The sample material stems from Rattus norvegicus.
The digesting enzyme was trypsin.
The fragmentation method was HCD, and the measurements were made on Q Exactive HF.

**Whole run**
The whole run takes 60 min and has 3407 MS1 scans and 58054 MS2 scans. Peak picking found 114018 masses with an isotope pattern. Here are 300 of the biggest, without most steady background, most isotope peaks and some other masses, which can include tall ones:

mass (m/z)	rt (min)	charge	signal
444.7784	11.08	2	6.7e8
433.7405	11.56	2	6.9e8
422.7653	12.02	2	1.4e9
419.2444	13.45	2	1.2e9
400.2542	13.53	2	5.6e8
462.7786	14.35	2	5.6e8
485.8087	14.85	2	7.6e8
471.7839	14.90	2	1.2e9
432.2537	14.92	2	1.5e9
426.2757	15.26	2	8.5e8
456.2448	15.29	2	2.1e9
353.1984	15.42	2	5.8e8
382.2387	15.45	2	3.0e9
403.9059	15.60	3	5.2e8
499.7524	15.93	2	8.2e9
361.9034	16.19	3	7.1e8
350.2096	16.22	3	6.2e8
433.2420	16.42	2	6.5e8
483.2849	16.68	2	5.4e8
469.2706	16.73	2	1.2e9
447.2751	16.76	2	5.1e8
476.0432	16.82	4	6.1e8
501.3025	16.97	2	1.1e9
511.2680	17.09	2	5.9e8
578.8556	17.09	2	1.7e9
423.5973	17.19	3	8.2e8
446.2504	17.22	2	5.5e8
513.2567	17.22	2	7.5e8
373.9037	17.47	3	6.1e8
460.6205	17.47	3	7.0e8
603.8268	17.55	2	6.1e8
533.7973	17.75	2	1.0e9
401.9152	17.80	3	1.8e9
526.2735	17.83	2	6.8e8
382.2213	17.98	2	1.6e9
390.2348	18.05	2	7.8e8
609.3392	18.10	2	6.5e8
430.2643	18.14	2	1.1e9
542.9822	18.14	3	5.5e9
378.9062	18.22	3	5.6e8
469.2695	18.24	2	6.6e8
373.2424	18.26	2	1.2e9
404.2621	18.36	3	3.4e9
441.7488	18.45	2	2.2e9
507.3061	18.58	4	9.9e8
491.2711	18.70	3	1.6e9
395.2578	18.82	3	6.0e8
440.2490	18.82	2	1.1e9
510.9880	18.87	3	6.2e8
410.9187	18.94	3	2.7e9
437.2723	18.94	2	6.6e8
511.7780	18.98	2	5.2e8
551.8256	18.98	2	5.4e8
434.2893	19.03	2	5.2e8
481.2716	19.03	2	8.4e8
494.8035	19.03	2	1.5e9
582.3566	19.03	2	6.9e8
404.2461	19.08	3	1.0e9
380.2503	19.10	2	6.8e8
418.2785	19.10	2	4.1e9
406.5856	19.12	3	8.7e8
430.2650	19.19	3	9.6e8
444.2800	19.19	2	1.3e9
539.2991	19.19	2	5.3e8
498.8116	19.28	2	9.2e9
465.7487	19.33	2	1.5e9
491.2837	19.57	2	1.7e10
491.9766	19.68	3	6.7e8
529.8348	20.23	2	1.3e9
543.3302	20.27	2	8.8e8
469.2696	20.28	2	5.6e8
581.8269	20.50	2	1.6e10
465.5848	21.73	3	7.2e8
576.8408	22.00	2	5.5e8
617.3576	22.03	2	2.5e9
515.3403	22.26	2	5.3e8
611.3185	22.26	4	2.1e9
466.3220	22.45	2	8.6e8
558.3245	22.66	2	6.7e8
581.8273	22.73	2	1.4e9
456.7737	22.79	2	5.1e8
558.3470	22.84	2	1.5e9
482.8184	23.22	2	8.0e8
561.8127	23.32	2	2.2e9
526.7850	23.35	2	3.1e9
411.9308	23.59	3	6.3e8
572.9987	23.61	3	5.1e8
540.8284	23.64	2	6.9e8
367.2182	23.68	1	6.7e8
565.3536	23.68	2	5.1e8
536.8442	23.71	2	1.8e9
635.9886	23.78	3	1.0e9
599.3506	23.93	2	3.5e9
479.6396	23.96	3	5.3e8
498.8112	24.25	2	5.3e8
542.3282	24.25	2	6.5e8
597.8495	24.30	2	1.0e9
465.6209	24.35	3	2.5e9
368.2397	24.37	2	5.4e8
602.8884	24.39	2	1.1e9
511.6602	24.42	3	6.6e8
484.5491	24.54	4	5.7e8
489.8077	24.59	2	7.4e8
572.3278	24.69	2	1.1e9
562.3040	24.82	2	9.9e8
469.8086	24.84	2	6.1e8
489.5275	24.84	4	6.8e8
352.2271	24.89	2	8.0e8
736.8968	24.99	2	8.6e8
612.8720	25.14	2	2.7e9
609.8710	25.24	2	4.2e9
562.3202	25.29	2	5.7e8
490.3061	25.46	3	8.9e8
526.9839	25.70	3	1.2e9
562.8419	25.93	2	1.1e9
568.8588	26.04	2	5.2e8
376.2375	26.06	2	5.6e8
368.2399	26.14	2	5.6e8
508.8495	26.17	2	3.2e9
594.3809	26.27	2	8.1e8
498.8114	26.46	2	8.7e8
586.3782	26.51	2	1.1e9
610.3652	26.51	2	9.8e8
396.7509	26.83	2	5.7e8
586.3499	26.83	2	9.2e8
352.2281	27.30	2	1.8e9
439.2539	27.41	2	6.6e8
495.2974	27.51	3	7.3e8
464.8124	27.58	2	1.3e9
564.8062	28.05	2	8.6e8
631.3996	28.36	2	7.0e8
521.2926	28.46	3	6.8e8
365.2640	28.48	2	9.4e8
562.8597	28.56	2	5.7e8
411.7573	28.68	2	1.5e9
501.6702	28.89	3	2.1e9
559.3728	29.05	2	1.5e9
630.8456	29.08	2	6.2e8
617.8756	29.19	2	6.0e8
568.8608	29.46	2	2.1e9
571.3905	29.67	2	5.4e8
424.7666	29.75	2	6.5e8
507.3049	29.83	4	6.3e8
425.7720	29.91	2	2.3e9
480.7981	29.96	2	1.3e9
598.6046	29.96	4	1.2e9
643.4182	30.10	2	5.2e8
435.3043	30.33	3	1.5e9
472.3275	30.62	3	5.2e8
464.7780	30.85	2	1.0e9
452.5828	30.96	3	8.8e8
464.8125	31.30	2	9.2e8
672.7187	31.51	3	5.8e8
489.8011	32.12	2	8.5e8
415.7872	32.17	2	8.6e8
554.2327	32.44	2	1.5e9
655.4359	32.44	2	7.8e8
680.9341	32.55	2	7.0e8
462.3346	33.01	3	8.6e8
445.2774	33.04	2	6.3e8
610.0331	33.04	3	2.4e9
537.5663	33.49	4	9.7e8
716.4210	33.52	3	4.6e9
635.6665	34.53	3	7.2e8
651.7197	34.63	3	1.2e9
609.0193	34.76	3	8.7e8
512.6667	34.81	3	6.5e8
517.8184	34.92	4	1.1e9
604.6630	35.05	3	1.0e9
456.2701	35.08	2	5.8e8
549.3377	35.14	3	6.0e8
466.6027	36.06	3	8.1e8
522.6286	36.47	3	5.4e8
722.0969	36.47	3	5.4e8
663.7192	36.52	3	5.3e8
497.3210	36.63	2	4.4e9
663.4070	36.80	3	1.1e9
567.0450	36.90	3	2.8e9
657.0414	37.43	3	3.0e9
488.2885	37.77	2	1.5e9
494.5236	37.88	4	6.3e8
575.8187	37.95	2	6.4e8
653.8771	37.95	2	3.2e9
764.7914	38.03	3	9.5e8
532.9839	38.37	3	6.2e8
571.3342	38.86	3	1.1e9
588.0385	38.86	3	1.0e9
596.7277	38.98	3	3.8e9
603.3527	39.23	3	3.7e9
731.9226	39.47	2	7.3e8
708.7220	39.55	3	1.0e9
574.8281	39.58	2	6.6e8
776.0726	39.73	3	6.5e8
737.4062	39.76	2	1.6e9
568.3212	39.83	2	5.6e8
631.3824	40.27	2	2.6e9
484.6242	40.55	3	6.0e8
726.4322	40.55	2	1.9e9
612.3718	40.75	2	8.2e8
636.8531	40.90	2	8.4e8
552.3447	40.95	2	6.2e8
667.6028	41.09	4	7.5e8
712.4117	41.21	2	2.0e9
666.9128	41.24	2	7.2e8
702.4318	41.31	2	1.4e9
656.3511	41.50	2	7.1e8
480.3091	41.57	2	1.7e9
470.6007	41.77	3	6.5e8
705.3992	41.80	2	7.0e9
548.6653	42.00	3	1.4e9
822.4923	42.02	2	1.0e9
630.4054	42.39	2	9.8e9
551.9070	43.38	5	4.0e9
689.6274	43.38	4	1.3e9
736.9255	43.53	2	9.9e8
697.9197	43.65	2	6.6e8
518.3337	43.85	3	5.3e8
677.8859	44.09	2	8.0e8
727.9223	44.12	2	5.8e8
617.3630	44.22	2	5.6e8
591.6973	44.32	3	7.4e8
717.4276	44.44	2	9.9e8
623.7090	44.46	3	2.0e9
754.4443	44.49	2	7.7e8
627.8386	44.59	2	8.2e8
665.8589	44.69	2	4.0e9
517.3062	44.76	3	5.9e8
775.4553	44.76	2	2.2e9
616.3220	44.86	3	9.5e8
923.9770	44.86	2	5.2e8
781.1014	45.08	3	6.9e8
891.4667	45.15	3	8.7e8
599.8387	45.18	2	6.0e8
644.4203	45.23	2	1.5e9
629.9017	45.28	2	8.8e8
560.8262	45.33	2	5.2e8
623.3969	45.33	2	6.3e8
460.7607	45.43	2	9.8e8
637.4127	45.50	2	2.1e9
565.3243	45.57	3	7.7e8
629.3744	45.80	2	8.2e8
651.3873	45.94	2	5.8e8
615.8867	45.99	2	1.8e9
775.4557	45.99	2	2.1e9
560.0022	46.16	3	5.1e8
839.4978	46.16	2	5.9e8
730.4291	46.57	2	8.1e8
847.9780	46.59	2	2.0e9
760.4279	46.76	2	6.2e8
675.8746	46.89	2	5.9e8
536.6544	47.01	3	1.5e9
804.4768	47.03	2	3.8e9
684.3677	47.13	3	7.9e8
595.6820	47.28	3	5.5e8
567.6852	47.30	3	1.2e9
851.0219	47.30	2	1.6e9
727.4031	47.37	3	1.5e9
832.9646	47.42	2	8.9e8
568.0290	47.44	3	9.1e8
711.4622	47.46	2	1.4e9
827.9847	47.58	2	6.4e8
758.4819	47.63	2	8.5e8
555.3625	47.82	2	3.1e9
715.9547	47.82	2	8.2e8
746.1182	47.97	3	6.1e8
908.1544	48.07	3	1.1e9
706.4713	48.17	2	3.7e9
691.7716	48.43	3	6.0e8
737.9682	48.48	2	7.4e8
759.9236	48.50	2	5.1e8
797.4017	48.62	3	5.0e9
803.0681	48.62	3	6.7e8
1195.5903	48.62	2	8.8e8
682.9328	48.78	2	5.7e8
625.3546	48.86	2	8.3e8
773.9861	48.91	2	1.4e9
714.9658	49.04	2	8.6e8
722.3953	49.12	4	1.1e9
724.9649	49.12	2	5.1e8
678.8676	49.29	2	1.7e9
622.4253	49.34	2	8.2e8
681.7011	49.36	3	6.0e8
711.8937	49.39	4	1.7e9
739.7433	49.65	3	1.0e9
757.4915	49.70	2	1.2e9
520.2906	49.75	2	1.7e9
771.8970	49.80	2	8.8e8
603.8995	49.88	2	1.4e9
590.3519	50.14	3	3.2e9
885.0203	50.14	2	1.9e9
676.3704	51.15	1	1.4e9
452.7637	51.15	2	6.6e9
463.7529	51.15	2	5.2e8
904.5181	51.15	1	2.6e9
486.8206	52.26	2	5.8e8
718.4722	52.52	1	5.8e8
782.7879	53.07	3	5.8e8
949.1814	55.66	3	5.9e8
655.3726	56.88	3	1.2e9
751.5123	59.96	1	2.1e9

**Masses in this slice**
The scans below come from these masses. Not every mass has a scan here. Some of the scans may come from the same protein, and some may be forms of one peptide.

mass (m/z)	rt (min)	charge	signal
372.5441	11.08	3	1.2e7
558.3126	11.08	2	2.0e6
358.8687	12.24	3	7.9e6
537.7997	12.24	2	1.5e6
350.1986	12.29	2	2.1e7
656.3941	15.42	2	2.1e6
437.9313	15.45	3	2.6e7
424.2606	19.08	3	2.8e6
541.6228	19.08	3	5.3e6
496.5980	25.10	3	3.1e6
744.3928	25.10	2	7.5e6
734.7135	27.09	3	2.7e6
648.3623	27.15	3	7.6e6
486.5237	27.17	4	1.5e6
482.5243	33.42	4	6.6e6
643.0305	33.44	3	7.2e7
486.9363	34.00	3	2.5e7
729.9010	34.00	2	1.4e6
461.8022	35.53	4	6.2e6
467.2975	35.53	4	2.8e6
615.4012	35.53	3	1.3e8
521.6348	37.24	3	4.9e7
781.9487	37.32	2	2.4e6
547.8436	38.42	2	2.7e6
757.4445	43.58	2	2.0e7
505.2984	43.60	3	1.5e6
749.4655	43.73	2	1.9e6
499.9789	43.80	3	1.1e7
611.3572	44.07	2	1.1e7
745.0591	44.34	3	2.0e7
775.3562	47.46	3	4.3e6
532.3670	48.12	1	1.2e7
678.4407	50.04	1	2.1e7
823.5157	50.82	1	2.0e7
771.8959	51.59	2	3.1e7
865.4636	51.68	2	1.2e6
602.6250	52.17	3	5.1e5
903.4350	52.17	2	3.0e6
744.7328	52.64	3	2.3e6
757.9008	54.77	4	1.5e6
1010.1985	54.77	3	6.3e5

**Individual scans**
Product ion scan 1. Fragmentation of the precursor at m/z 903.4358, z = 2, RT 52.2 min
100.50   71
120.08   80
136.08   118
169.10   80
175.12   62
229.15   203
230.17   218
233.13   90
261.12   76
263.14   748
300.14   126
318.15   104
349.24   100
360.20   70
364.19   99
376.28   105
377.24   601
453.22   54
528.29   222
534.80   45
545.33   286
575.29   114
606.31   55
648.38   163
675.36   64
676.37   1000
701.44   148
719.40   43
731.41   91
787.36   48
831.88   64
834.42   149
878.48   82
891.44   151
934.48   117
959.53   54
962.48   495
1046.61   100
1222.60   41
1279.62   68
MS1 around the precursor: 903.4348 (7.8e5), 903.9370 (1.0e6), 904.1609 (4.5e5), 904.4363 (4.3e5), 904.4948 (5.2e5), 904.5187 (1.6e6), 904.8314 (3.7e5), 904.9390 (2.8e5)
What each peak is: y2 = 263.14; y3 = 364.19; b3 = 606.31; b5 = 834.42; b6 = 891.44; b7 = 962.48; b9 = 1222.60; b10 = 1279.62; a7 = 934.48; internal PYG = 318.15; Imm-F = 120.08; Imm-Y = 136.08; cleaved tag = 230.17
Shortlist:
  [+229.1629]-DFNLDGAPYGYTPF (prob. 0.98)

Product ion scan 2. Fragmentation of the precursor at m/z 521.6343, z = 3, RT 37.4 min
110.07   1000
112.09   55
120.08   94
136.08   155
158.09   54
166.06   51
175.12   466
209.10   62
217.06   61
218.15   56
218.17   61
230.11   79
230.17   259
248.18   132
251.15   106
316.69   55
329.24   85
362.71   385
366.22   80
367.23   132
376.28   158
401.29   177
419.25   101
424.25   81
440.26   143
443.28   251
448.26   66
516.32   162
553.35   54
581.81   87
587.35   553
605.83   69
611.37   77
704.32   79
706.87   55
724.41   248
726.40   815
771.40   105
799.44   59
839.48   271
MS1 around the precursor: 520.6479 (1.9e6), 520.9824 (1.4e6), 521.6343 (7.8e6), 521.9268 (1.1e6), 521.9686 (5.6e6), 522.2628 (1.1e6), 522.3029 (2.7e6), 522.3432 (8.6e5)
What each peak is: y1 = 175.12; y3 = 401.29; y4 = 516.32; y5 = 587.35; y6 = 724.41; y6++ = 362.71; y7++ = 419.25; b1 = 329.24; b3 = 443.28; b5 = 611.37; b6 = 726.40; b7 = 839.48; b10++ = 581.81; y1-NH3 = 158.09; internal HA = 209.10; internal LH = 251.15; Imm-H = 110.07; Imm-R-NH3 = 112.09; cleaved tag = 230.17
Shortlist:
  [+229.1629]-VGGPADLHADLLR (prob. 0.99)

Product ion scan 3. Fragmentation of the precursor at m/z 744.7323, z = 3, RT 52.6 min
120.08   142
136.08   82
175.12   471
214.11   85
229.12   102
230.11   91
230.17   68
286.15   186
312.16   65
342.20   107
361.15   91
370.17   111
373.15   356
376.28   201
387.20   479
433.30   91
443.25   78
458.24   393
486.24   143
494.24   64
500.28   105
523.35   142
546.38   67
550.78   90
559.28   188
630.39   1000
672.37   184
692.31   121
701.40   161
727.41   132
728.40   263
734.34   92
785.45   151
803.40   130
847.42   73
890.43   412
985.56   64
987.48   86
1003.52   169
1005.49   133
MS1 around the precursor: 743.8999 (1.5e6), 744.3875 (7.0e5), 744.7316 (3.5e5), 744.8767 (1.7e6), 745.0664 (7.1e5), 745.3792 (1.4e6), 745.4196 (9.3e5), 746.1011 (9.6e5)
What each peak is: y1 = 175.12; y3 = 387.20; y4 = 458.24; y5 = 559.28; y6 = 672.37; y7 = 785.45; y9 = 985.56; b4 = 734.34; b5 = 847.42; b7 = 1005.49; y3-NH3 = 370.17; b7-H2O = 987.48; internal LESL = 443.25; cleaved tag = 230.17
Shortlist:
  [+229.1629]-QTC[+57.0215]DLGTLESLLLTAPDR (prob. 0.99)

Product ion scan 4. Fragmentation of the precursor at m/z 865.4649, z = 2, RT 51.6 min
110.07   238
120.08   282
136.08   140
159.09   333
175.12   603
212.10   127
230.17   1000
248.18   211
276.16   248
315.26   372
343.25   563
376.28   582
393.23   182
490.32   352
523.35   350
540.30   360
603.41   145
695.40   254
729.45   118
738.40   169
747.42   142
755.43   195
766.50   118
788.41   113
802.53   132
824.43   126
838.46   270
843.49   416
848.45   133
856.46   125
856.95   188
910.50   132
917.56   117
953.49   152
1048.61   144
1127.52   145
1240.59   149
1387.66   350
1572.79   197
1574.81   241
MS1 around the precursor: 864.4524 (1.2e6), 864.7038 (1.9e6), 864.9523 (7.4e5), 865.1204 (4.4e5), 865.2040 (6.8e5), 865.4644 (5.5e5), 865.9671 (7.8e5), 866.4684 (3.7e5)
What each peak is: none
Shortlist: no peptide assigned

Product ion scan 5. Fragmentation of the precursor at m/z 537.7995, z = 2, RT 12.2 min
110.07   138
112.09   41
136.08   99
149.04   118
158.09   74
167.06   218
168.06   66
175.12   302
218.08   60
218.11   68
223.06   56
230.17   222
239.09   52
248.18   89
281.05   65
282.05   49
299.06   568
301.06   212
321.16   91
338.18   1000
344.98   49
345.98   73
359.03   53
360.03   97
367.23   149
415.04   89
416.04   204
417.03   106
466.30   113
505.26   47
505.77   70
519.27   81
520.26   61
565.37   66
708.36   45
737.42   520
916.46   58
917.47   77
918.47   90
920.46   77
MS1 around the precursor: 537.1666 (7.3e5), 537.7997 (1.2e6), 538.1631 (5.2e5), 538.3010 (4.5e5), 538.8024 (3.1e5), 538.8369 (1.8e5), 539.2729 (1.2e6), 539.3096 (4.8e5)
What each peak is: y1 = 175.12; y2 = 338.18; y6 = 708.36; b1 = 367.23; b2 = 466.30; b3 = 565.37; b5 = 737.42; y1-NH3 = 158.09; y2-NH3 = 321.16; Imm-H = 110.07; Imm-R-NH3 = 112.09; Imm-Y = 136.08; cleaved tag = 230.17
Shortlist:
  [+229.1629]-HVVGDYR (prob. 0.98)

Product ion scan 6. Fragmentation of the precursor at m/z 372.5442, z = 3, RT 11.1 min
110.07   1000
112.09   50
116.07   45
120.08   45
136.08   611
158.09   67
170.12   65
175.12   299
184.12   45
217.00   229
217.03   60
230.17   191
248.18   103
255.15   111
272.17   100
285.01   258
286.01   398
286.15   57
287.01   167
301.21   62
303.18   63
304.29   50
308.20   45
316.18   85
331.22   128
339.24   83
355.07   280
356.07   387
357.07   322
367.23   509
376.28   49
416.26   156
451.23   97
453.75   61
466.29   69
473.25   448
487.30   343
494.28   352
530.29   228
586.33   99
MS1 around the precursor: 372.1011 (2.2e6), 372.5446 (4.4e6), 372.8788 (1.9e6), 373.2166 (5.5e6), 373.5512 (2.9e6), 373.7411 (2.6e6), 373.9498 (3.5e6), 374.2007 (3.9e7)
What each peak is: y1 = 175.12; y2 = 272.17; y4 = 473.25; y5 = 586.33; b1 = 367.23; b1++ = 184.12; b2 = 530.29; y1-NH3 = 158.09; y2-NH3 = 255.15; a1 = 339.24; Imm-H = 110.07; Imm-R-NH3 = 112.09; Imm-Y = 136.08; cleaved tag = 230.17
Shortlist:
  [+229.1629]-HYISNPR (prob. 0.98)

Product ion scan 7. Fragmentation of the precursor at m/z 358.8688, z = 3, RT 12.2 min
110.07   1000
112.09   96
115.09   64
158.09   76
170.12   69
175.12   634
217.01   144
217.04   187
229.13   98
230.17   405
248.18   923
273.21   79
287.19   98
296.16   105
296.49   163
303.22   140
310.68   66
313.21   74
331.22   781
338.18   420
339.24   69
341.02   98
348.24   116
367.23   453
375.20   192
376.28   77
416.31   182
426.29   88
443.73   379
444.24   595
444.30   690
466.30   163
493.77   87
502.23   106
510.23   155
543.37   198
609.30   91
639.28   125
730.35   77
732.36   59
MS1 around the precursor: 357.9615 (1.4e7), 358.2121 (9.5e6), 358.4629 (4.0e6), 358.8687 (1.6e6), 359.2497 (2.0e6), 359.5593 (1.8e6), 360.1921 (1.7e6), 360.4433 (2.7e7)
The same neutral mass as scan 5, in a different charge state and at about the same time. Recurring here: that scan's b1, b2, y1 and y2.
What each peak is: y1 = 175.12; y2 = 338.18; y4 = 510.23; y5 = 609.30; b1 = 367.23; b2 = 466.30; y1-NH3 = 158.09; a1 = 339.24; Imm-H = 110.07; Imm-R-NH3 = 112.09; cleaved tag = 230.17
Shortlist:
  [+229.1629]-HVVGDYR (prob. 0.95)

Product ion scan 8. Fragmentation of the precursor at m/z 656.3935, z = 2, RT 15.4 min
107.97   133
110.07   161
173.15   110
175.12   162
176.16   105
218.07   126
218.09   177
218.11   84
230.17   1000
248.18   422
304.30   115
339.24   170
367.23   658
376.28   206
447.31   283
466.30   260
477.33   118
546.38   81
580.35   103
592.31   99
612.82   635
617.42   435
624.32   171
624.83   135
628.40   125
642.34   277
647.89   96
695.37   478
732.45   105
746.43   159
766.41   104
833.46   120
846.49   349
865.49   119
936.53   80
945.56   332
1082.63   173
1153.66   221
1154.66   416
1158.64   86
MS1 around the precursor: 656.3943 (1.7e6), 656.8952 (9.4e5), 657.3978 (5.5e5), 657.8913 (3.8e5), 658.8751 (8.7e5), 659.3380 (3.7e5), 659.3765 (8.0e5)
What each peak is: y1 = 376.28; y2 = 447.31; y3 = 546.38; y4 = 617.42; y5 = 732.45; y6 = 846.49; y7 = 945.56; b1 = 367.23; b2 = 466.30; b3 = 580.35; b4 = 695.37; b5 = 766.41; b6 = 865.49; a1 = 339.24; precursor-NH3++ = 647.89; Imm-H = 110.07; cleaved tag = 230.17
Shortlist:
  [+229.1629]-HVNDAVAK[+229.1629] (prob. 0.99)

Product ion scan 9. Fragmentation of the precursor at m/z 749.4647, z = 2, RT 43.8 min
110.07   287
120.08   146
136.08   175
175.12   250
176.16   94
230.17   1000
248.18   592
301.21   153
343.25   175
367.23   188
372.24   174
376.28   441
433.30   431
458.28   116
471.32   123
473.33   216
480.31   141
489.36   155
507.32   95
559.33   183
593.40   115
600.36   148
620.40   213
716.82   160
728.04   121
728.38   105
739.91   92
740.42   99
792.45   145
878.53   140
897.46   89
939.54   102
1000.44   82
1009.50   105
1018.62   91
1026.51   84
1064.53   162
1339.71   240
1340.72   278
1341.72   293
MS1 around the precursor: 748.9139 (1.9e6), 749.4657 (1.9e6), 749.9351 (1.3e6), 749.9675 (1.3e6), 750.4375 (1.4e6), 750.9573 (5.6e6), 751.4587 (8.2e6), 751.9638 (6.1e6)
What each peak is: y1 = 376.28; y2 = 473.33; y3 = 620.40; y5 = 792.45; y7 = 1018.62; b1 = 367.23; b2 = 480.31; b3 = 593.40; b6 = 878.53; Imm-H = 110.07; Imm-F = 120.08; cleaved tag = 230.17
Shortlist:
  [+229.1629]-HLLLGDFPK[+229.1629] (prob. 0.99)

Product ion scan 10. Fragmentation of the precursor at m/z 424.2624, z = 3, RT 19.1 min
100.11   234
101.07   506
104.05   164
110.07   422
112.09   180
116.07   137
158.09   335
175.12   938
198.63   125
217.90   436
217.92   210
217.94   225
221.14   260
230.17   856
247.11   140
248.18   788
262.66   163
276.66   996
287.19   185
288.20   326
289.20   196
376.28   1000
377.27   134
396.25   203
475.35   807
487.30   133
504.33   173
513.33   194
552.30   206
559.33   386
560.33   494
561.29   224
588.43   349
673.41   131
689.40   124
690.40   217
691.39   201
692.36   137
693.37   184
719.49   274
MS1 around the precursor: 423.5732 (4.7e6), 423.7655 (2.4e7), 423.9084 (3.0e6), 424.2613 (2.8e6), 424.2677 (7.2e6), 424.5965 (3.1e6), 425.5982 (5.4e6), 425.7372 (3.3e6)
What each peak is: y1 = 376.28; y2 = 475.35; y3 = 588.43; b1 = 287.19; b3 = 552.30; b3++ = 276.66; a2 = 396.25; Imm-Q = 101.07; Imm-M = 104.05; Imm-H = 110.07; cleaved tag = 230.17
Shortlist:
  [+229.1629]-GHQMLVK[+229.1629] (prob. 0.90)

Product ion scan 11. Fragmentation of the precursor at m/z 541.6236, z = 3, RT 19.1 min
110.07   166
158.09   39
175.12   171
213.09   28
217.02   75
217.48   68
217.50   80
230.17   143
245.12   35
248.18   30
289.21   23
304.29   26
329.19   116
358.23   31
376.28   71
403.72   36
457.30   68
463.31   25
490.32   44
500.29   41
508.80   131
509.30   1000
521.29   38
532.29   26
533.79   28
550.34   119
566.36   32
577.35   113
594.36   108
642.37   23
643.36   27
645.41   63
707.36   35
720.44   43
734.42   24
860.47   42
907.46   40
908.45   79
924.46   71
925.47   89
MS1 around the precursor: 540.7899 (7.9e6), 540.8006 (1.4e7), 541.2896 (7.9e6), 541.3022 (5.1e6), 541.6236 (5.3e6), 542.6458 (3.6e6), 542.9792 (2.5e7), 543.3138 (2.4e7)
What each peak is: none
Shortlist: unidentified

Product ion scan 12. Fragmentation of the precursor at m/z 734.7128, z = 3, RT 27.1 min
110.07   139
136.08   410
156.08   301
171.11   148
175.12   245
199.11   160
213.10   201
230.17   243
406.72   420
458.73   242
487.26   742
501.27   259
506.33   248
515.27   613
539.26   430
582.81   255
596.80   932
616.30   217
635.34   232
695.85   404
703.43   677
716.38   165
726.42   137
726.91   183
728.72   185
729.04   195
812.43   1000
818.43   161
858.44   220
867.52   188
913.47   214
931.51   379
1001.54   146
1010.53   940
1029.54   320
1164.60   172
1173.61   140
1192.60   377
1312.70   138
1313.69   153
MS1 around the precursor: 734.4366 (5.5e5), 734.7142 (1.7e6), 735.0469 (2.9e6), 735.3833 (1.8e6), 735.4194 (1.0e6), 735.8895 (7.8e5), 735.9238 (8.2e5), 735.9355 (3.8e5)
What each peak is: y1 = 175.12; y4 = 487.26; y5 = 616.30; y7 = 812.43; y7++ = 406.72; y8 = 913.47; y9 = 1010.53; b6++ = 458.73; b7 = 1029.54; b7++ = 515.27; b8 = 1192.60; b8++ = 596.80; b10++ = 695.85; b13++ = 858.44; a7 = 1001.54; a8 = 1164.60; precursor-H2O+++ = 728.72; precursor-NH3+++ = 729.04; internal PT-CO = 171.11; internal PT = 199.11; Imm-Y = 136.08; cleaved tag = 230.17
Shortlist:
  [+229.1629]-DRPC[+57.0215]SAIYPTPVEPSQR (prob. 0.99)

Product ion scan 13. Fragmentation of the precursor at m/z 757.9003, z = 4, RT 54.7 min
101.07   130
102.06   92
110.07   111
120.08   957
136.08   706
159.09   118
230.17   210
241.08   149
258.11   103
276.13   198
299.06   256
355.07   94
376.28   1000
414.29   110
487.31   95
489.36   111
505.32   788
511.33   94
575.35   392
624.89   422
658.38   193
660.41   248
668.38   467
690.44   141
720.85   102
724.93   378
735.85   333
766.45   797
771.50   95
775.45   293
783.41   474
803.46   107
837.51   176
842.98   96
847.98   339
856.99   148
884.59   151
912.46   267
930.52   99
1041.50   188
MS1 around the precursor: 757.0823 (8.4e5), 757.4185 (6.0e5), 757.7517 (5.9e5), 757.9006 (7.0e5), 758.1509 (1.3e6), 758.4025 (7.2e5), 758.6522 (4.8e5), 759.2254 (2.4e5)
What each peak is: y1 = 376.28; y2 = 505.32; y3 = 668.38; y4 = 783.41; y5 = 912.46; y6 = 1041.50; b2 = 414.29; b5 = 771.50; b6 = 884.59; b7++ = 511.33; b8++ = 575.35; b9++ = 624.89; b10++ = 660.41; b11++ = 724.93; b12++ = 775.45; b13++ = 856.99; b14++ = 930.52; y2-H2O = 487.31; b12-H2O++ = 766.45; b13-H2O++ = 847.98; internal QE = 258.11; internal FQ = 276.13; Imm-Q = 101.07; Imm-E = 102.06; Imm-H = 110.07; Imm-F = 120.08; Imm-Y = 136.08; cleaved tag = 230.17
Shortlist:
  [+229.1629]-ALPLFLHQVAETYFQEEDYEK[+229.1629] (prob. 0.99)

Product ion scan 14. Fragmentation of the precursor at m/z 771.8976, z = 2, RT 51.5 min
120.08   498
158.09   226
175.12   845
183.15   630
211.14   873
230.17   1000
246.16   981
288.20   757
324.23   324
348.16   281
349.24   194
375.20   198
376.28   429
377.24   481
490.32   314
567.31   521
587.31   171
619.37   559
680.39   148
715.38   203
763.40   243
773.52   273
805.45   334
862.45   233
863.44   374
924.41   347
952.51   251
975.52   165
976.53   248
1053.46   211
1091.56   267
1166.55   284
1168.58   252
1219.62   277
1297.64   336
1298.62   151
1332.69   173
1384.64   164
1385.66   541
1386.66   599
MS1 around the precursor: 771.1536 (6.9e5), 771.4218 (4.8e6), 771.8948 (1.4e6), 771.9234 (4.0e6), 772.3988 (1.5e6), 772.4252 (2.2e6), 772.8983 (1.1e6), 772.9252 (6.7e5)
What each peak is: y1 = 175.12; y2 = 246.16; y3 = 375.20; y7 = 924.41; y8 = 1053.46; y9 = 1166.55; b1 = 377.24; b2 = 490.32; b3 = 619.37; b4 = 805.45; b5 = 952.51; b7 = 1168.58; b8 = 1297.64; y1-NH3 = 158.09; a1 = 349.24; Imm-F = 120.08; cleaved tag = 230.17
Shortlist:
  [+229.1629]-FLEWFSEEAR (prob. 0.99)

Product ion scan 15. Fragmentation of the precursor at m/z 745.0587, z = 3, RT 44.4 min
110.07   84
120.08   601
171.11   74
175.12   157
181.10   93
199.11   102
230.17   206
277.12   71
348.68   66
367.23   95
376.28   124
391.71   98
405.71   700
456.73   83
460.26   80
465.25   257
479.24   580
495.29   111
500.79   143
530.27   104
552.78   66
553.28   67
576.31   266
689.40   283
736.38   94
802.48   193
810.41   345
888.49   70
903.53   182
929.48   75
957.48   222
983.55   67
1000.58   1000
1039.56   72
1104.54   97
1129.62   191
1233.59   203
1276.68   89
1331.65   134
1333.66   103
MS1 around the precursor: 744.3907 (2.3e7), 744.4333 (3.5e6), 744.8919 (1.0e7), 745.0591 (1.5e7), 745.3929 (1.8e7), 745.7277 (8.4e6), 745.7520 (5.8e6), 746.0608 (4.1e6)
What each peak is: y1 = 175.12; y5 = 576.31; y6 = 689.40; y7 = 802.48; y8 = 903.53; y9 = 1000.58; y9++ = 500.79; y10 = 1129.62; y11 = 1276.68; b1 = 367.23; b2 = 495.29; b5++ = 348.68; b6 = 810.41; b6++ = 405.71; b7 = 957.48; b7++ = 479.24; b8 = 1104.54; b8++ = 552.78; b9 = 1233.59; y9-NH3 = 983.55; a7 = 929.48; internal PT-CO = 171.11; internal PT-H2O = 181.10; internal PT = 199.11; internal FE = 277.12; Imm-H = 110.07; Imm-F = 120.08; cleaved tag = 230.17; b8++ M+1 = 553.28
Shortlist:
  [+229.1629]-HQSGGNFFEPTLLSNVTR (prob. 0.99)

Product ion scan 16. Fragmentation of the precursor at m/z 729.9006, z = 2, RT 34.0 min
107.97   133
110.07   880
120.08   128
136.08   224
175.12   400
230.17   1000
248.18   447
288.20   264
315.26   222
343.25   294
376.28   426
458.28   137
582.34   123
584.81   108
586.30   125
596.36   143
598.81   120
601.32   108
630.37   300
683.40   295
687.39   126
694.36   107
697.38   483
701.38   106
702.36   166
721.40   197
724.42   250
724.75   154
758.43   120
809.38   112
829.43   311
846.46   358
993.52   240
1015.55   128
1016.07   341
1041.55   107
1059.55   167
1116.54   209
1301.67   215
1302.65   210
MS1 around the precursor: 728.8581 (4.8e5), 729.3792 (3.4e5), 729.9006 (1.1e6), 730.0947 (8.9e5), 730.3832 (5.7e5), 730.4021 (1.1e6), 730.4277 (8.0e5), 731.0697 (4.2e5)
What each peak is: y1 = 175.12; y2 = 288.20; y5 = 701.38; y7 = 829.43; y10 = 1116.54; b1 = 343.25; b4 = 630.37; b5 = 687.39; b6 = 758.43; b9++ = 586.30; a1 = 315.26; Imm-H = 110.07; Imm-F = 120.08; cleaved tag = 230.17
Shortlist:
  [+229.1629]-ITADGAHFELR (prob. 0.99)

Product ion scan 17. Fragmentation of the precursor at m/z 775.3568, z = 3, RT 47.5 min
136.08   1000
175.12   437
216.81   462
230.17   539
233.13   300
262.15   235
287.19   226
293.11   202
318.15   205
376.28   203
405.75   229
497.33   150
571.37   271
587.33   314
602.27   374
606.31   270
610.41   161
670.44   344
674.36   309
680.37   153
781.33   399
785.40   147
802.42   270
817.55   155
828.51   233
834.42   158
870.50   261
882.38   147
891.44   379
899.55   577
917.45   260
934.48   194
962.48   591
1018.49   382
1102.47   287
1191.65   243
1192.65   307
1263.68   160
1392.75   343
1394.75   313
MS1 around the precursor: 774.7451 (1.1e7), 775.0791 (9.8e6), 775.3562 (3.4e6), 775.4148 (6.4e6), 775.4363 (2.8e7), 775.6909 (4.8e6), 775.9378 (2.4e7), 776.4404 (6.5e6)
Relative to scan 1, this peptide measures about 518.19 Da heavier. The peaks in common include that scan's b3, b5, b6 and b7. Moved by the same mass: that scan's y2 to 781.33 (y6 here), y3 to 882.38 (y7 here).
What each peak is: y1 = 175.12; y2 = 262.15; y6 = 781.33; y7 = 882.38; y9 = 1102.47; b3 = 606.31; b5 = 834.42; b6 = 891.44; b7 = 962.48; a7 = 934.48; internal PYG = 318.15; Imm-Y = 136.08; cleaved tag = 230.17
Shortlist:
  [+229.1629]-DFNLDGAPYGYTPFC[+57.0215]DSR (prob. 0.99)
Likely co-fragmented peptide: [+229.1629]-DLLVTGAYEITDQSGGAGGLR [z=3] - b3 = 571.37; y7 = 587.33; b4 = 670.44; y8 = 674.36; y9 = 802.42; b6 = 828.51; b7 = 899.55; y10 = 917.45; y11 = 1018.49; b9 = 1191.65

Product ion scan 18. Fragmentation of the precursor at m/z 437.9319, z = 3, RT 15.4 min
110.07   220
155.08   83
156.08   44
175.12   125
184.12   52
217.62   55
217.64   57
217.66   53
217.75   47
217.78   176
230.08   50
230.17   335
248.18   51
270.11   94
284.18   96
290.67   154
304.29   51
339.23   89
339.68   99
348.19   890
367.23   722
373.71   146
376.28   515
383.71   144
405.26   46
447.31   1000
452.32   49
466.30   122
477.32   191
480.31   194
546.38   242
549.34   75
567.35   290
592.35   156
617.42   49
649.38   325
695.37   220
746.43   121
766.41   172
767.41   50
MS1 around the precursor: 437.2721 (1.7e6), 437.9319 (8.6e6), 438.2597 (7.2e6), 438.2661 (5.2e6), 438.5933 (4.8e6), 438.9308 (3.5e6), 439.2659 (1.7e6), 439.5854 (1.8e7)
The same neutral mass as scan 8, at another charge and at about the same time. Recurring here: that scan's b1, b2, b4, b5, y1, y2, y3 and y4.
What each peak is: y1 = 376.28; y2 = 447.31; y3 = 546.38; y4 = 617.42; b1 = 367.23; b1++ = 184.12; b2 = 466.30; b3++ = 290.67; b4 = 695.37; b4++ = 348.19; b5 = 766.41; b5++ = 383.71; b4-NH3++ = 339.68; a1 = 339.23; internal ND = 230.08; Imm-H = 110.07; cleaved tag = 230.17
Shortlist:
  [+229.1629]-HVNDAVAK[+229.1629] (prob. 0.99)

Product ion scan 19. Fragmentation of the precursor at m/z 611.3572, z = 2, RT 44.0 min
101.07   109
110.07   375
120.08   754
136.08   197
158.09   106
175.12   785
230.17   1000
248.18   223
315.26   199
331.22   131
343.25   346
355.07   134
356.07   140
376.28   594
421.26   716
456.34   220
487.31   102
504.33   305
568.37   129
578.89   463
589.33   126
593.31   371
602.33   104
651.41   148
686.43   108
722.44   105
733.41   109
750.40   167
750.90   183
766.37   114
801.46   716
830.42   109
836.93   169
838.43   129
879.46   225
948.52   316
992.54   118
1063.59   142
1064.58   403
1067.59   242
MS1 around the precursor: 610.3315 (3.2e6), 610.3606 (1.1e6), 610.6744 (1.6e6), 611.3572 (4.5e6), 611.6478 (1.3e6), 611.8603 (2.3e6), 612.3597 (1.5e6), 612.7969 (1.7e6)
What each peak is: y1 = 175.12; y3 = 421.26; y6 = 766.37; y7 = 879.46; b1 = 343.25; b2 = 456.34; b4 = 686.43; b5 = 801.46; b6 = 948.52; y1-NH3 = 158.09; a1 = 315.26; Imm-F = 120.08; cleaved tag = 230.17
Shortlist:
  [+229.1629]-LITEDFVR (prob. 0.99)

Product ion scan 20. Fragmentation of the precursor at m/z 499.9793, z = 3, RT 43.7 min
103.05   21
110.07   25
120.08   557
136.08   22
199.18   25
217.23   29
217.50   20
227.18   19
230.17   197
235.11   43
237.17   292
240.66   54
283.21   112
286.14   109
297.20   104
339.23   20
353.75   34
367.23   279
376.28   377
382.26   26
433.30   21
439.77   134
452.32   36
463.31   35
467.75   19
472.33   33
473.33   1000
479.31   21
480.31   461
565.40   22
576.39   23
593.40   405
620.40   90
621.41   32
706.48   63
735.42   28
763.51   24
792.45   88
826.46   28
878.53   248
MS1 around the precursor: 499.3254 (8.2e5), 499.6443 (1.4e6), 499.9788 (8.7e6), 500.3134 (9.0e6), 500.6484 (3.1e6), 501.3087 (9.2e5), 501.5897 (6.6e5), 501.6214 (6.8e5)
The same neutral mass as scan 9, at another charge and at about the same time. Recurring here: scan 9's b1, b2, b3, b6, y1, y2, y3 and y5.
What each peak is: y1 = 376.28; y2 = 473.33; y2++ = 237.17; y3 = 620.40; y4 = 735.42; y5 = 792.45; b1 = 367.23; b2 = 480.31; b2++ = 240.66; b3 = 593.40; b3++ = 297.20; b4 = 706.48; b4++ = 353.75; b5++ = 382.26; b6 = 878.53; b6++ = 439.77; a1 = 339.23; a2 = 452.32; a3 = 565.40; internal LL-CO = 199.18; internal LL = 227.18; internal LGD = 286.14; Imm-H = 110.07; Imm-F = 120.08; cleaved tag = 230.17
Shortlist:
  [+229.1629]-HLLLGDFPK[+229.1629] (prob. 0.99)

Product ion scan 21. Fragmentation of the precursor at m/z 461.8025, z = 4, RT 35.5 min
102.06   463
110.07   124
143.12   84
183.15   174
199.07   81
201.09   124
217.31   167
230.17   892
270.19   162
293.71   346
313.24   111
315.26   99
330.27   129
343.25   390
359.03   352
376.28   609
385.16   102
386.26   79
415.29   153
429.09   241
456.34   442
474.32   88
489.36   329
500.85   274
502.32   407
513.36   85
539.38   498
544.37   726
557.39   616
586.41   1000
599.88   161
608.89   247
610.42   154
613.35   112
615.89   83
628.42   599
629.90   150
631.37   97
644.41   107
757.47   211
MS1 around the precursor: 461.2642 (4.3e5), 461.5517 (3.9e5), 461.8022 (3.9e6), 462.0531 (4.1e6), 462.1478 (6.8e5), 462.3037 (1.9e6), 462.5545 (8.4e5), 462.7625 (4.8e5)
What each peak is: y1 = 376.28; y2 = 489.36; y3 = 586.41; y3++ = 293.71; y5++ = 500.85; y6++ = 544.37; y7++ = 608.89; y8++ = 644.41; b1 = 343.25; b2 = 456.34; b3 = 557.39; b4 = 628.42; b5 = 757.47; b8++ = 629.90; y7-H2O++ = 599.88; b3-H2O = 539.38; b4-H2O = 610.42; a1 = 315.26; internal AE = 201.09; internal GK[+229.1629] = 415.29; internal SGK[+229.1629] = 502.32; internal ESGK[+229.1629] = 631.37; Imm-E = 102.06; cleaved tag = 230.17
Shortlist:
  [+229.1629]-IITAESGK[+229.1629]PLK[+229.1629] (prob. 0.99)

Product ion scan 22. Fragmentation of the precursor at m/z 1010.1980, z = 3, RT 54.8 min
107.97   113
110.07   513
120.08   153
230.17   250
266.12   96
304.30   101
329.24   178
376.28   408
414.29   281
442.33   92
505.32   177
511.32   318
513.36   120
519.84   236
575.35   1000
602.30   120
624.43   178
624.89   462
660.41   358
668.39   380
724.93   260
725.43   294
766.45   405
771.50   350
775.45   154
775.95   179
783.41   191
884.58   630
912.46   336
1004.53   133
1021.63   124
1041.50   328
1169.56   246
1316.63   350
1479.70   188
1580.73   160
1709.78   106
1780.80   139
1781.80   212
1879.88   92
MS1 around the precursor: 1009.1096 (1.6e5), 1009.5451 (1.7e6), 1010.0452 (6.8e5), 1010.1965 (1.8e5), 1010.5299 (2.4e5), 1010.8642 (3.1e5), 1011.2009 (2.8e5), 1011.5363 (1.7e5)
Same neutral mass as scan 13, in a different charge state and at about the same time. The peaks in common include scan 13's b11++, b12++, y1, y2, y3, y4, y5 and y6.
What each peak is: y1 = 376.28; y2 = 505.32; y3 = 668.39; y4 = 783.41; y5 = 912.46; y6 = 1041.50; y7 = 1169.56; y8 = 1316.63; y9 = 1479.70; y10 = 1580.73; y11 = 1709.78; y12 = 1780.80; y13 = 1879.88; b2 = 414.29; b4 = 624.43; b5 = 771.50; b6 = 884.58; b7 = 1021.63; b7++ = 511.32; b8++ = 575.35; b9++ = 624.89; b10++ = 660.41; b11++ = 724.93; b12++ = 775.45; b12-H2O++ = 766.45; precursor-NH3+++ = 1004.53; internal HQ = 266.12; Imm-H = 110.07; Imm-F = 120.08; cleaved tag = 230.17; b11++ M+1 = 725.43; b12++ M+1 = 775.95; y12 M+1 = 1781.80
Shortlist:
  [+229.1629]-ALPLFLHQVAETYFQEEDYEK[+229.1629] (prob. 0.99)

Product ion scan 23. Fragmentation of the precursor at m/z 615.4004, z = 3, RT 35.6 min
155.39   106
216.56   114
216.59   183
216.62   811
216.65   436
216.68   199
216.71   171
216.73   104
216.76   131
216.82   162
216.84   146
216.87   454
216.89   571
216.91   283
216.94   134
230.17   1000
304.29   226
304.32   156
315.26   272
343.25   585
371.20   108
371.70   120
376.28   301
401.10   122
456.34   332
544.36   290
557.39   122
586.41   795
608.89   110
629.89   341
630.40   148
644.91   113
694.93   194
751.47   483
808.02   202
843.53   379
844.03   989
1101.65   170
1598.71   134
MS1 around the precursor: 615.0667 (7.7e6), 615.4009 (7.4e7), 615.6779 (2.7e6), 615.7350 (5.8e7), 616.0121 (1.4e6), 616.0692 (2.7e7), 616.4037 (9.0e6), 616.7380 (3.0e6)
The same neutral mass as scan 21, at another charge and at about the same time. Recurring here: that scan's b1, b2, b3, b8++, y1, y3, y6++ and y7++.
What each peak is: y1 = 376.28; y3 = 586.41; y6++ = 544.36; y7++ = 608.89; y9++ = 694.93; y10++ = 751.47; b1 = 343.25; b2 = 456.34; b3 = 557.39; b8++ = 629.89; a1 = 315.26; cleaved tag = 230.17
Shortlist:
  [+229.1629]-IITAESGK[+229.1629]PLK[+229.1629] (prob. 0.99)

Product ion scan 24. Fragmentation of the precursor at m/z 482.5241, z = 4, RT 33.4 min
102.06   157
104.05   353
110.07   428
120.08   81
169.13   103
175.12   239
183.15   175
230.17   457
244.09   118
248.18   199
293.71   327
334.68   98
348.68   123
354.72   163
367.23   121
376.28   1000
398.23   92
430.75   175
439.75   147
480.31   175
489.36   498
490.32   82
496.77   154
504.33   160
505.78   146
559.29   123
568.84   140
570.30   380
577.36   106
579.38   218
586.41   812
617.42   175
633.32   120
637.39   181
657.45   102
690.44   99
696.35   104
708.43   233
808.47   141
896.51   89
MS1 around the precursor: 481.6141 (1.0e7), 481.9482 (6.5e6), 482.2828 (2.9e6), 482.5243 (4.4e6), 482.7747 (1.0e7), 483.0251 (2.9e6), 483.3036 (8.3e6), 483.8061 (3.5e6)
What each peak is: y1 = 376.28; y2 = 489.36; y3 = 586.41; y3++ = 293.71; y4 = 657.45; b1 = 367.23; b2 = 480.31; b3 = 579.38; b4 = 708.43; b4++ = 354.72; b5++ = 398.23; b6 = 896.51; b7++ = 505.78; b8++ = 570.30; b6-H2O++ = 439.75; b7-H2O++ = 496.77; internal NE = 244.09; Imm-E = 102.06; Imm-M = 104.05; Imm-H = 110.07; cleaved tag = 230.17
Shortlist:
  [+229.1629]-HLVESTNEMAPLK[+229.1629] (prob. 0.99)

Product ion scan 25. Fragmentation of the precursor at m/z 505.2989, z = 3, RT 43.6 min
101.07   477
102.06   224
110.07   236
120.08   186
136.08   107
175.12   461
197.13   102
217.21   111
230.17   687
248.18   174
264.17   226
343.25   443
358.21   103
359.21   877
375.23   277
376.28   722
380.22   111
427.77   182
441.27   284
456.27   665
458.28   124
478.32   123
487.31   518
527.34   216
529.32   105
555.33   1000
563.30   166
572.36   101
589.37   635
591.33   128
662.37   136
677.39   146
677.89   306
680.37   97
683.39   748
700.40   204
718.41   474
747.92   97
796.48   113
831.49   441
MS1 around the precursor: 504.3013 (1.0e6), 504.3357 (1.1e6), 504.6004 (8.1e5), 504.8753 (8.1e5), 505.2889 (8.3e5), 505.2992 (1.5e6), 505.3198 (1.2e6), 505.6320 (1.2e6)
What each peak is: y1 = 175.12; y3 = 375.23; y5 = 589.37; y6 = 718.41; y7 = 831.49; b1 = 359.21; b2 = 456.27; b3 = 555.33; b4 = 683.39; b5 = 796.48; y3-NH3 = 358.21; y6-H2O = 700.40; a3 = 527.34; internal PV = 197.13; Imm-Q = 101.07; Imm-E = 102.06; cleaved tag = 230.17
Shortlist:
  [+229.1629]-EPVQLETLSIR (prob. 0.99)

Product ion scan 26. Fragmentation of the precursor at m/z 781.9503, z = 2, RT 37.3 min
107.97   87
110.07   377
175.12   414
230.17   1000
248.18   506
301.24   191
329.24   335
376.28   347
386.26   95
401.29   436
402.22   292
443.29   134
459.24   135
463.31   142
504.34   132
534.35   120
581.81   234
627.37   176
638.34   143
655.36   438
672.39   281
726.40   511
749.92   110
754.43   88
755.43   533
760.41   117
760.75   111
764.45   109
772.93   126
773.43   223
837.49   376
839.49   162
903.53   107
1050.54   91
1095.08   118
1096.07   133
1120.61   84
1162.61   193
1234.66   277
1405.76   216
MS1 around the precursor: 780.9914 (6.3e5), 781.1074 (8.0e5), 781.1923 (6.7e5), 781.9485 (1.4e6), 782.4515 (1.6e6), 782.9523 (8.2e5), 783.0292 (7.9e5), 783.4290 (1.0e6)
Same neutral mass as scan 2, in a different charge state and at about the same time. Shared peaks include that scan's b1, b3, b6, b7, b10++, y1 and y3.
What each peak is: y1 = 175.12; y3 = 401.29; y7 = 837.49; y10 = 1120.61; y12 = 1234.66; b1 = 329.24; b2 = 386.26; b3 = 443.29; b6 = 726.40; b7 = 839.49; b10 = 1162.61; b10++ = 581.81; b11++ = 638.34; a1 = 301.24; precursor-H2O++ = 772.93; precursor-NH3++ = 773.43; Imm-H = 110.07; cleaved tag = 230.17
Shortlist:
  [+229.1629]-VGGPADLHADLLR (prob. 0.99)

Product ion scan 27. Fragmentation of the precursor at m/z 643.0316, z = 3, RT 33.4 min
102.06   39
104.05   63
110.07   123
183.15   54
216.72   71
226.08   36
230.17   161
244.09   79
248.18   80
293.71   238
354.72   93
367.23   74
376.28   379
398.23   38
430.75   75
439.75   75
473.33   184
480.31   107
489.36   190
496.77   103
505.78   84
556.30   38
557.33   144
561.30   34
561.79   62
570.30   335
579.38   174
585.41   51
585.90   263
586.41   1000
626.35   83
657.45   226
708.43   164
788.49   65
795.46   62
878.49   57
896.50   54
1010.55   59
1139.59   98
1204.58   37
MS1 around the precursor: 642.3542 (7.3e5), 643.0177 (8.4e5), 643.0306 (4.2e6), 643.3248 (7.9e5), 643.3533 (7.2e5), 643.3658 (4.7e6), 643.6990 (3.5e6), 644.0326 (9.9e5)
The same neutral mass as scan 24, at another charge and at about the same time. Recurring here: scan 24's b6, b7++, b8++, y1, y2, y3, y3++ and y4.
What each peak is: y1 = 376.28; y2 = 489.36; y3 = 586.41; y3++ = 293.71; y4 = 657.45; y5 = 788.49; b1 = 367.23; b2 = 480.31; b3 = 579.38; b4 = 708.43; b4++ = 354.72; b5 = 795.46; b5++ = 398.23; b6 = 896.50; b7 = 1010.55; b7++ = 505.78; b8 = 1139.59; b8++ = 570.30; b6-H2O = 878.49; b6-H2O++ = 439.75; b7-H2O++ = 496.77; b8-H2O++ = 561.30; b8-NH3++ = 561.79; internal NE-H2O = 226.08; internal NE = 244.09; Imm-E = 102.06; Imm-M = 104.05; Imm-H = 110.07; cleaved tag = 230.17
Shortlist:
  [+229.1629]-HLVESTNEMAPLK[+229.1629] (prob. 0.99)

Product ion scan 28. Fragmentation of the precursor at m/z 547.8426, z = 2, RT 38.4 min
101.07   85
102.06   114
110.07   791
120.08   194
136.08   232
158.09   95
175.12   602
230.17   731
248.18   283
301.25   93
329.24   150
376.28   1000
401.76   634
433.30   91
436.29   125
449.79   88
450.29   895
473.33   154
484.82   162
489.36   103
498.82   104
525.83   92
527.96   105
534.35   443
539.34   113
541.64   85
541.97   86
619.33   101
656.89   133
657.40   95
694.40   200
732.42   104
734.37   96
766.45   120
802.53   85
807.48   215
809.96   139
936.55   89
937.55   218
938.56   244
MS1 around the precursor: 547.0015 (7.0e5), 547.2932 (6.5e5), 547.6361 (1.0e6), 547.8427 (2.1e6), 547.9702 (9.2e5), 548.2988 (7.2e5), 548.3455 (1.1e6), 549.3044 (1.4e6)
What each peak is: y1 = 175.12; y6 = 766.45; b1 = 329.24; b4 = 694.40; b5 = 807.48; y1-NH3 = 158.09; a1 = 301.25; Imm-Y = 136.08; cleaved tag = 230.17
Shortlist:
  [+229.1629]-VTYTLLR (prob. 0.55)
  [+229.1629]-VTYTILR (prob. 0.15)

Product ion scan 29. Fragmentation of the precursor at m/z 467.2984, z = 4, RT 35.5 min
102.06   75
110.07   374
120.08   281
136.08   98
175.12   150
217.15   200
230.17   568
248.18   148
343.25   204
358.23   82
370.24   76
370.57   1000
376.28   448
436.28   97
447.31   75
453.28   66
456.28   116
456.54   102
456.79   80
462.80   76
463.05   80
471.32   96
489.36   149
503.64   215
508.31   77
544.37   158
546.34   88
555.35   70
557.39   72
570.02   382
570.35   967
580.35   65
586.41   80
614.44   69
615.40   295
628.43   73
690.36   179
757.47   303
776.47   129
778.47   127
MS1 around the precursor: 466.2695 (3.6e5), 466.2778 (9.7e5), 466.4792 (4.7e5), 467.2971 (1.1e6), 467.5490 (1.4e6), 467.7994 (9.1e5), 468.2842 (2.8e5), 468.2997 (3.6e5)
What each peak is: none
Shortlist: unknown

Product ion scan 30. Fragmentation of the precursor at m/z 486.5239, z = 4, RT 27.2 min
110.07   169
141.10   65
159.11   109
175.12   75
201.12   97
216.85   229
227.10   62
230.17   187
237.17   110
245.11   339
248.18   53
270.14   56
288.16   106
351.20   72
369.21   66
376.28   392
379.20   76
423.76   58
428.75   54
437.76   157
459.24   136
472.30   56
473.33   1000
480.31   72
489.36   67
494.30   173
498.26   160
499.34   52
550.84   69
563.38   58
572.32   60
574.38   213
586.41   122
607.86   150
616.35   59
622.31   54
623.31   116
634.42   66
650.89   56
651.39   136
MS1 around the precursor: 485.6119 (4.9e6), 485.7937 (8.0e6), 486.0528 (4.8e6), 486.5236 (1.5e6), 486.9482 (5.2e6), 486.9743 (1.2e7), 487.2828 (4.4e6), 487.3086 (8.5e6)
Compared with scan 27, this peptide measures about 15.99 Da heavier. Recurring here: scan 27's b2, y1, y2 and y3.
What each peak is: y1 = 376.28; y2 = 489.36; y3 = 586.41; b2 = 480.31; Imm-H = 110.07; cleaved tag = 230.17
Shortlist:
  [+229.1629]-HLVESTNEM[+15.9949]APLK[+229.1629] (prob. 0.90)

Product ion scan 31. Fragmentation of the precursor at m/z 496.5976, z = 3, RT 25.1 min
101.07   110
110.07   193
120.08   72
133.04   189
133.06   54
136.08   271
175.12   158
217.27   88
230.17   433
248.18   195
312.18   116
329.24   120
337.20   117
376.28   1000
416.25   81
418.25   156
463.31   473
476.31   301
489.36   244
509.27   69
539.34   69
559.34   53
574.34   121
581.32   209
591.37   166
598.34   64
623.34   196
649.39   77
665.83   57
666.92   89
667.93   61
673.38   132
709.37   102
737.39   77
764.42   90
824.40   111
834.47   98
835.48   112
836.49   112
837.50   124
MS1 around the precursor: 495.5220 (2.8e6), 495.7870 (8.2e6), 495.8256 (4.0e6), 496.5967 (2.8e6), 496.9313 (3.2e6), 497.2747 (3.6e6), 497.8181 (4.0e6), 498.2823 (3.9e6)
What each peak is: y1 = 376.28; y2 = 463.31; y3 = 591.37; b1 = 329.24; b2 = 476.31; b3 = 623.34; b4 = 737.39; y3-NH3 = 574.34; b3-CH4SO = 559.34; Imm-Q = 101.07; Imm-F = 120.08; Imm-C(cam) = 133.04; cleaved tag = 230.17
Shortlist:
  [+229.1629]-VFM[+15.9949]NC[+57.0215]QSK[+229.1629] (prob. 0.99)

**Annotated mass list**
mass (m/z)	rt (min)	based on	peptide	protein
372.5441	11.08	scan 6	[+229.1629]-HYISNPR	Uggt1
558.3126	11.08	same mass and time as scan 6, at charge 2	[+229.1629]-HYISNPR	Uggt1
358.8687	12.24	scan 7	[+229.1629]-HVVGDYR	Nsmce3
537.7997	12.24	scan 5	[+229.1629]-HVVGDYR	Nsmce3
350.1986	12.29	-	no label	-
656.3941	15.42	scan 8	[+229.1629]-HVNDAVAK[+229.1629]	Aldh5a1
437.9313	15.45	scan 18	[+229.1629]-HVNDAVAK[+229.1629]	Aldh5a1
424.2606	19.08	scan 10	[+229.1629]-GHQMLVK[+229.1629]	Cherp
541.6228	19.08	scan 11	no label	-
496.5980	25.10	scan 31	[+229.1629]-VFM[+15.9949]NC[+57.0215]QSK[+229.1629]	Uggt1
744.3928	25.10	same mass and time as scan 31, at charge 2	[+229.1629]-VFM[+15.9949]NC[+57.0215]QSK[+229.1629]	Uggt1
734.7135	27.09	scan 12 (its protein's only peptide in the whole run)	[+229.1629]-DRPC[+57.0215]SAIYPTPVEPSQR	Dock4 (rests on one peptide)
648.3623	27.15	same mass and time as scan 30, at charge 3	[+229.1629]-HLVESTNEM[+15.9949]APLK[+229.1629]	Uggt1
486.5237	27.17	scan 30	[+229.1629]-HLVESTNEM[+15.9949]APLK[+229.1629]	Uggt1
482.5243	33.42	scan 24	[+229.1629]-HLVESTNEMAPLK[+229.1629]	Uggt1
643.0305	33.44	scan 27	[+229.1629]-HLVESTNEMAPLK[+229.1629]	Uggt1
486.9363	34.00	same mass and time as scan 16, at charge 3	[+229.1629]-ITADGAHFELR	Cherp
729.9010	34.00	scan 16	[+229.1629]-ITADGAHFELR	Cherp
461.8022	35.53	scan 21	[+229.1629]-IITAESGK[+229.1629]PLK[+229.1629]	Aldh5a1
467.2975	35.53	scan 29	no label	-
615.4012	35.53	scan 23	[+229.1629]-IITAESGK[+229.1629]PLK[+229.1629]	Aldh5a1
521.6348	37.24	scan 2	[+229.1629]-VGGPADLHADLLR	Aldh5a1
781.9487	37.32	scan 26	[+229.1629]-VGGPADLHADLLR	Aldh5a1
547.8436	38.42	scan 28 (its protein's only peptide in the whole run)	[+229.1629]-VTYTLLR (uncertain)	Slc4a4, if the peptide is right (rests on one peptide)
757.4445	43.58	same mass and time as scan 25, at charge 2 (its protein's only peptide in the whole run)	[+229.1629]-EPVQLETLSIR	Snrpd1 (rests on one peptide)
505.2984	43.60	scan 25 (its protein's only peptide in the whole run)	[+229.1629]-EPVQLETLSIR	Snrpd1 (rests on one peptide)
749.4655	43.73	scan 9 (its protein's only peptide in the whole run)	[+229.1629]-HLLLGDFPK[+229.1629]	Lclat1 (rests on one peptide)
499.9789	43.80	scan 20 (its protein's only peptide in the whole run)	[+229.1629]-HLLLGDFPK[+229.1629]	Lclat1 (rests on one peptide)
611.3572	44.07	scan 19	[+229.1629]-LITEDFVR	Nsmce3
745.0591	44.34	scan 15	[+229.1629]-HQSGGNFFEPTLLSNVTR	Aldh5a1
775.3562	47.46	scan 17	[+229.1629]-DFNLDGAPYGYTPFC[+57.0215]DSR	Uggt1
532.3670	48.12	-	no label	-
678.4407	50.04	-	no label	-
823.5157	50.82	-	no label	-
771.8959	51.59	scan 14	[+229.1629]-FLEWFSEEAR	Aldh5a1
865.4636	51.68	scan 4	no label	-
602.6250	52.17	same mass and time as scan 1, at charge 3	[+229.1629]-DFNLDGAPYGYTPF	Uggt1
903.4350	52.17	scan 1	[+229.1629]-DFNLDGAPYGYTPF	Uggt1
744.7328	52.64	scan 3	[+229.1629]-QTC[+57.0215]DLGTLESLLLTAPDR	Uggt1
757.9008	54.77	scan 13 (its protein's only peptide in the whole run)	[+229.1629]-ALPLFLHQVAETYFQEEDYEK[+229.1629]	Cnst (rests on one peptide)
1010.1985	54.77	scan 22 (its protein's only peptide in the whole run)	[+229.1629]-ALPLFLHQVAETYFQEEDYEK[+229.1629]	Cnst (rests on one peptide)

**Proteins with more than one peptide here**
- Scans 1, 3, 6, 17, 24, 27, 30 and 31: 6 peptides of UDP-glucose:glycoprotein glucosyltransferase 1 (Uggt1, Q9JLA3). These scans cover residues 157-174, 229-235, 307-319, 1020-1027 and 1372-1389 of its 1551 residues.
- Scans 2, 8, 14, 15, 18, 21, 23 and 26: 5 peptides of Succinate-semialdehyde dehydrogenase, mitochondrial (Aldh5a1, P51650). These scans cover residues 36-48, 129-139, 151-160, 383-390 and 401-418 of its 523 residues.
- Scans 5, 7 and 19: 2 peptides of Ndnl2 protein (Nsmce3, Q4KM72). These scans cover residues 115-121 and 223-230 of its 305 residues.
- Scans 10 and 16: 2 peptides of Calcium homeostasis endoplasmic reticulum protein (Cherp, D3ZAX5). These scans cover residues 201-211 and 858-864 of its 940 residues.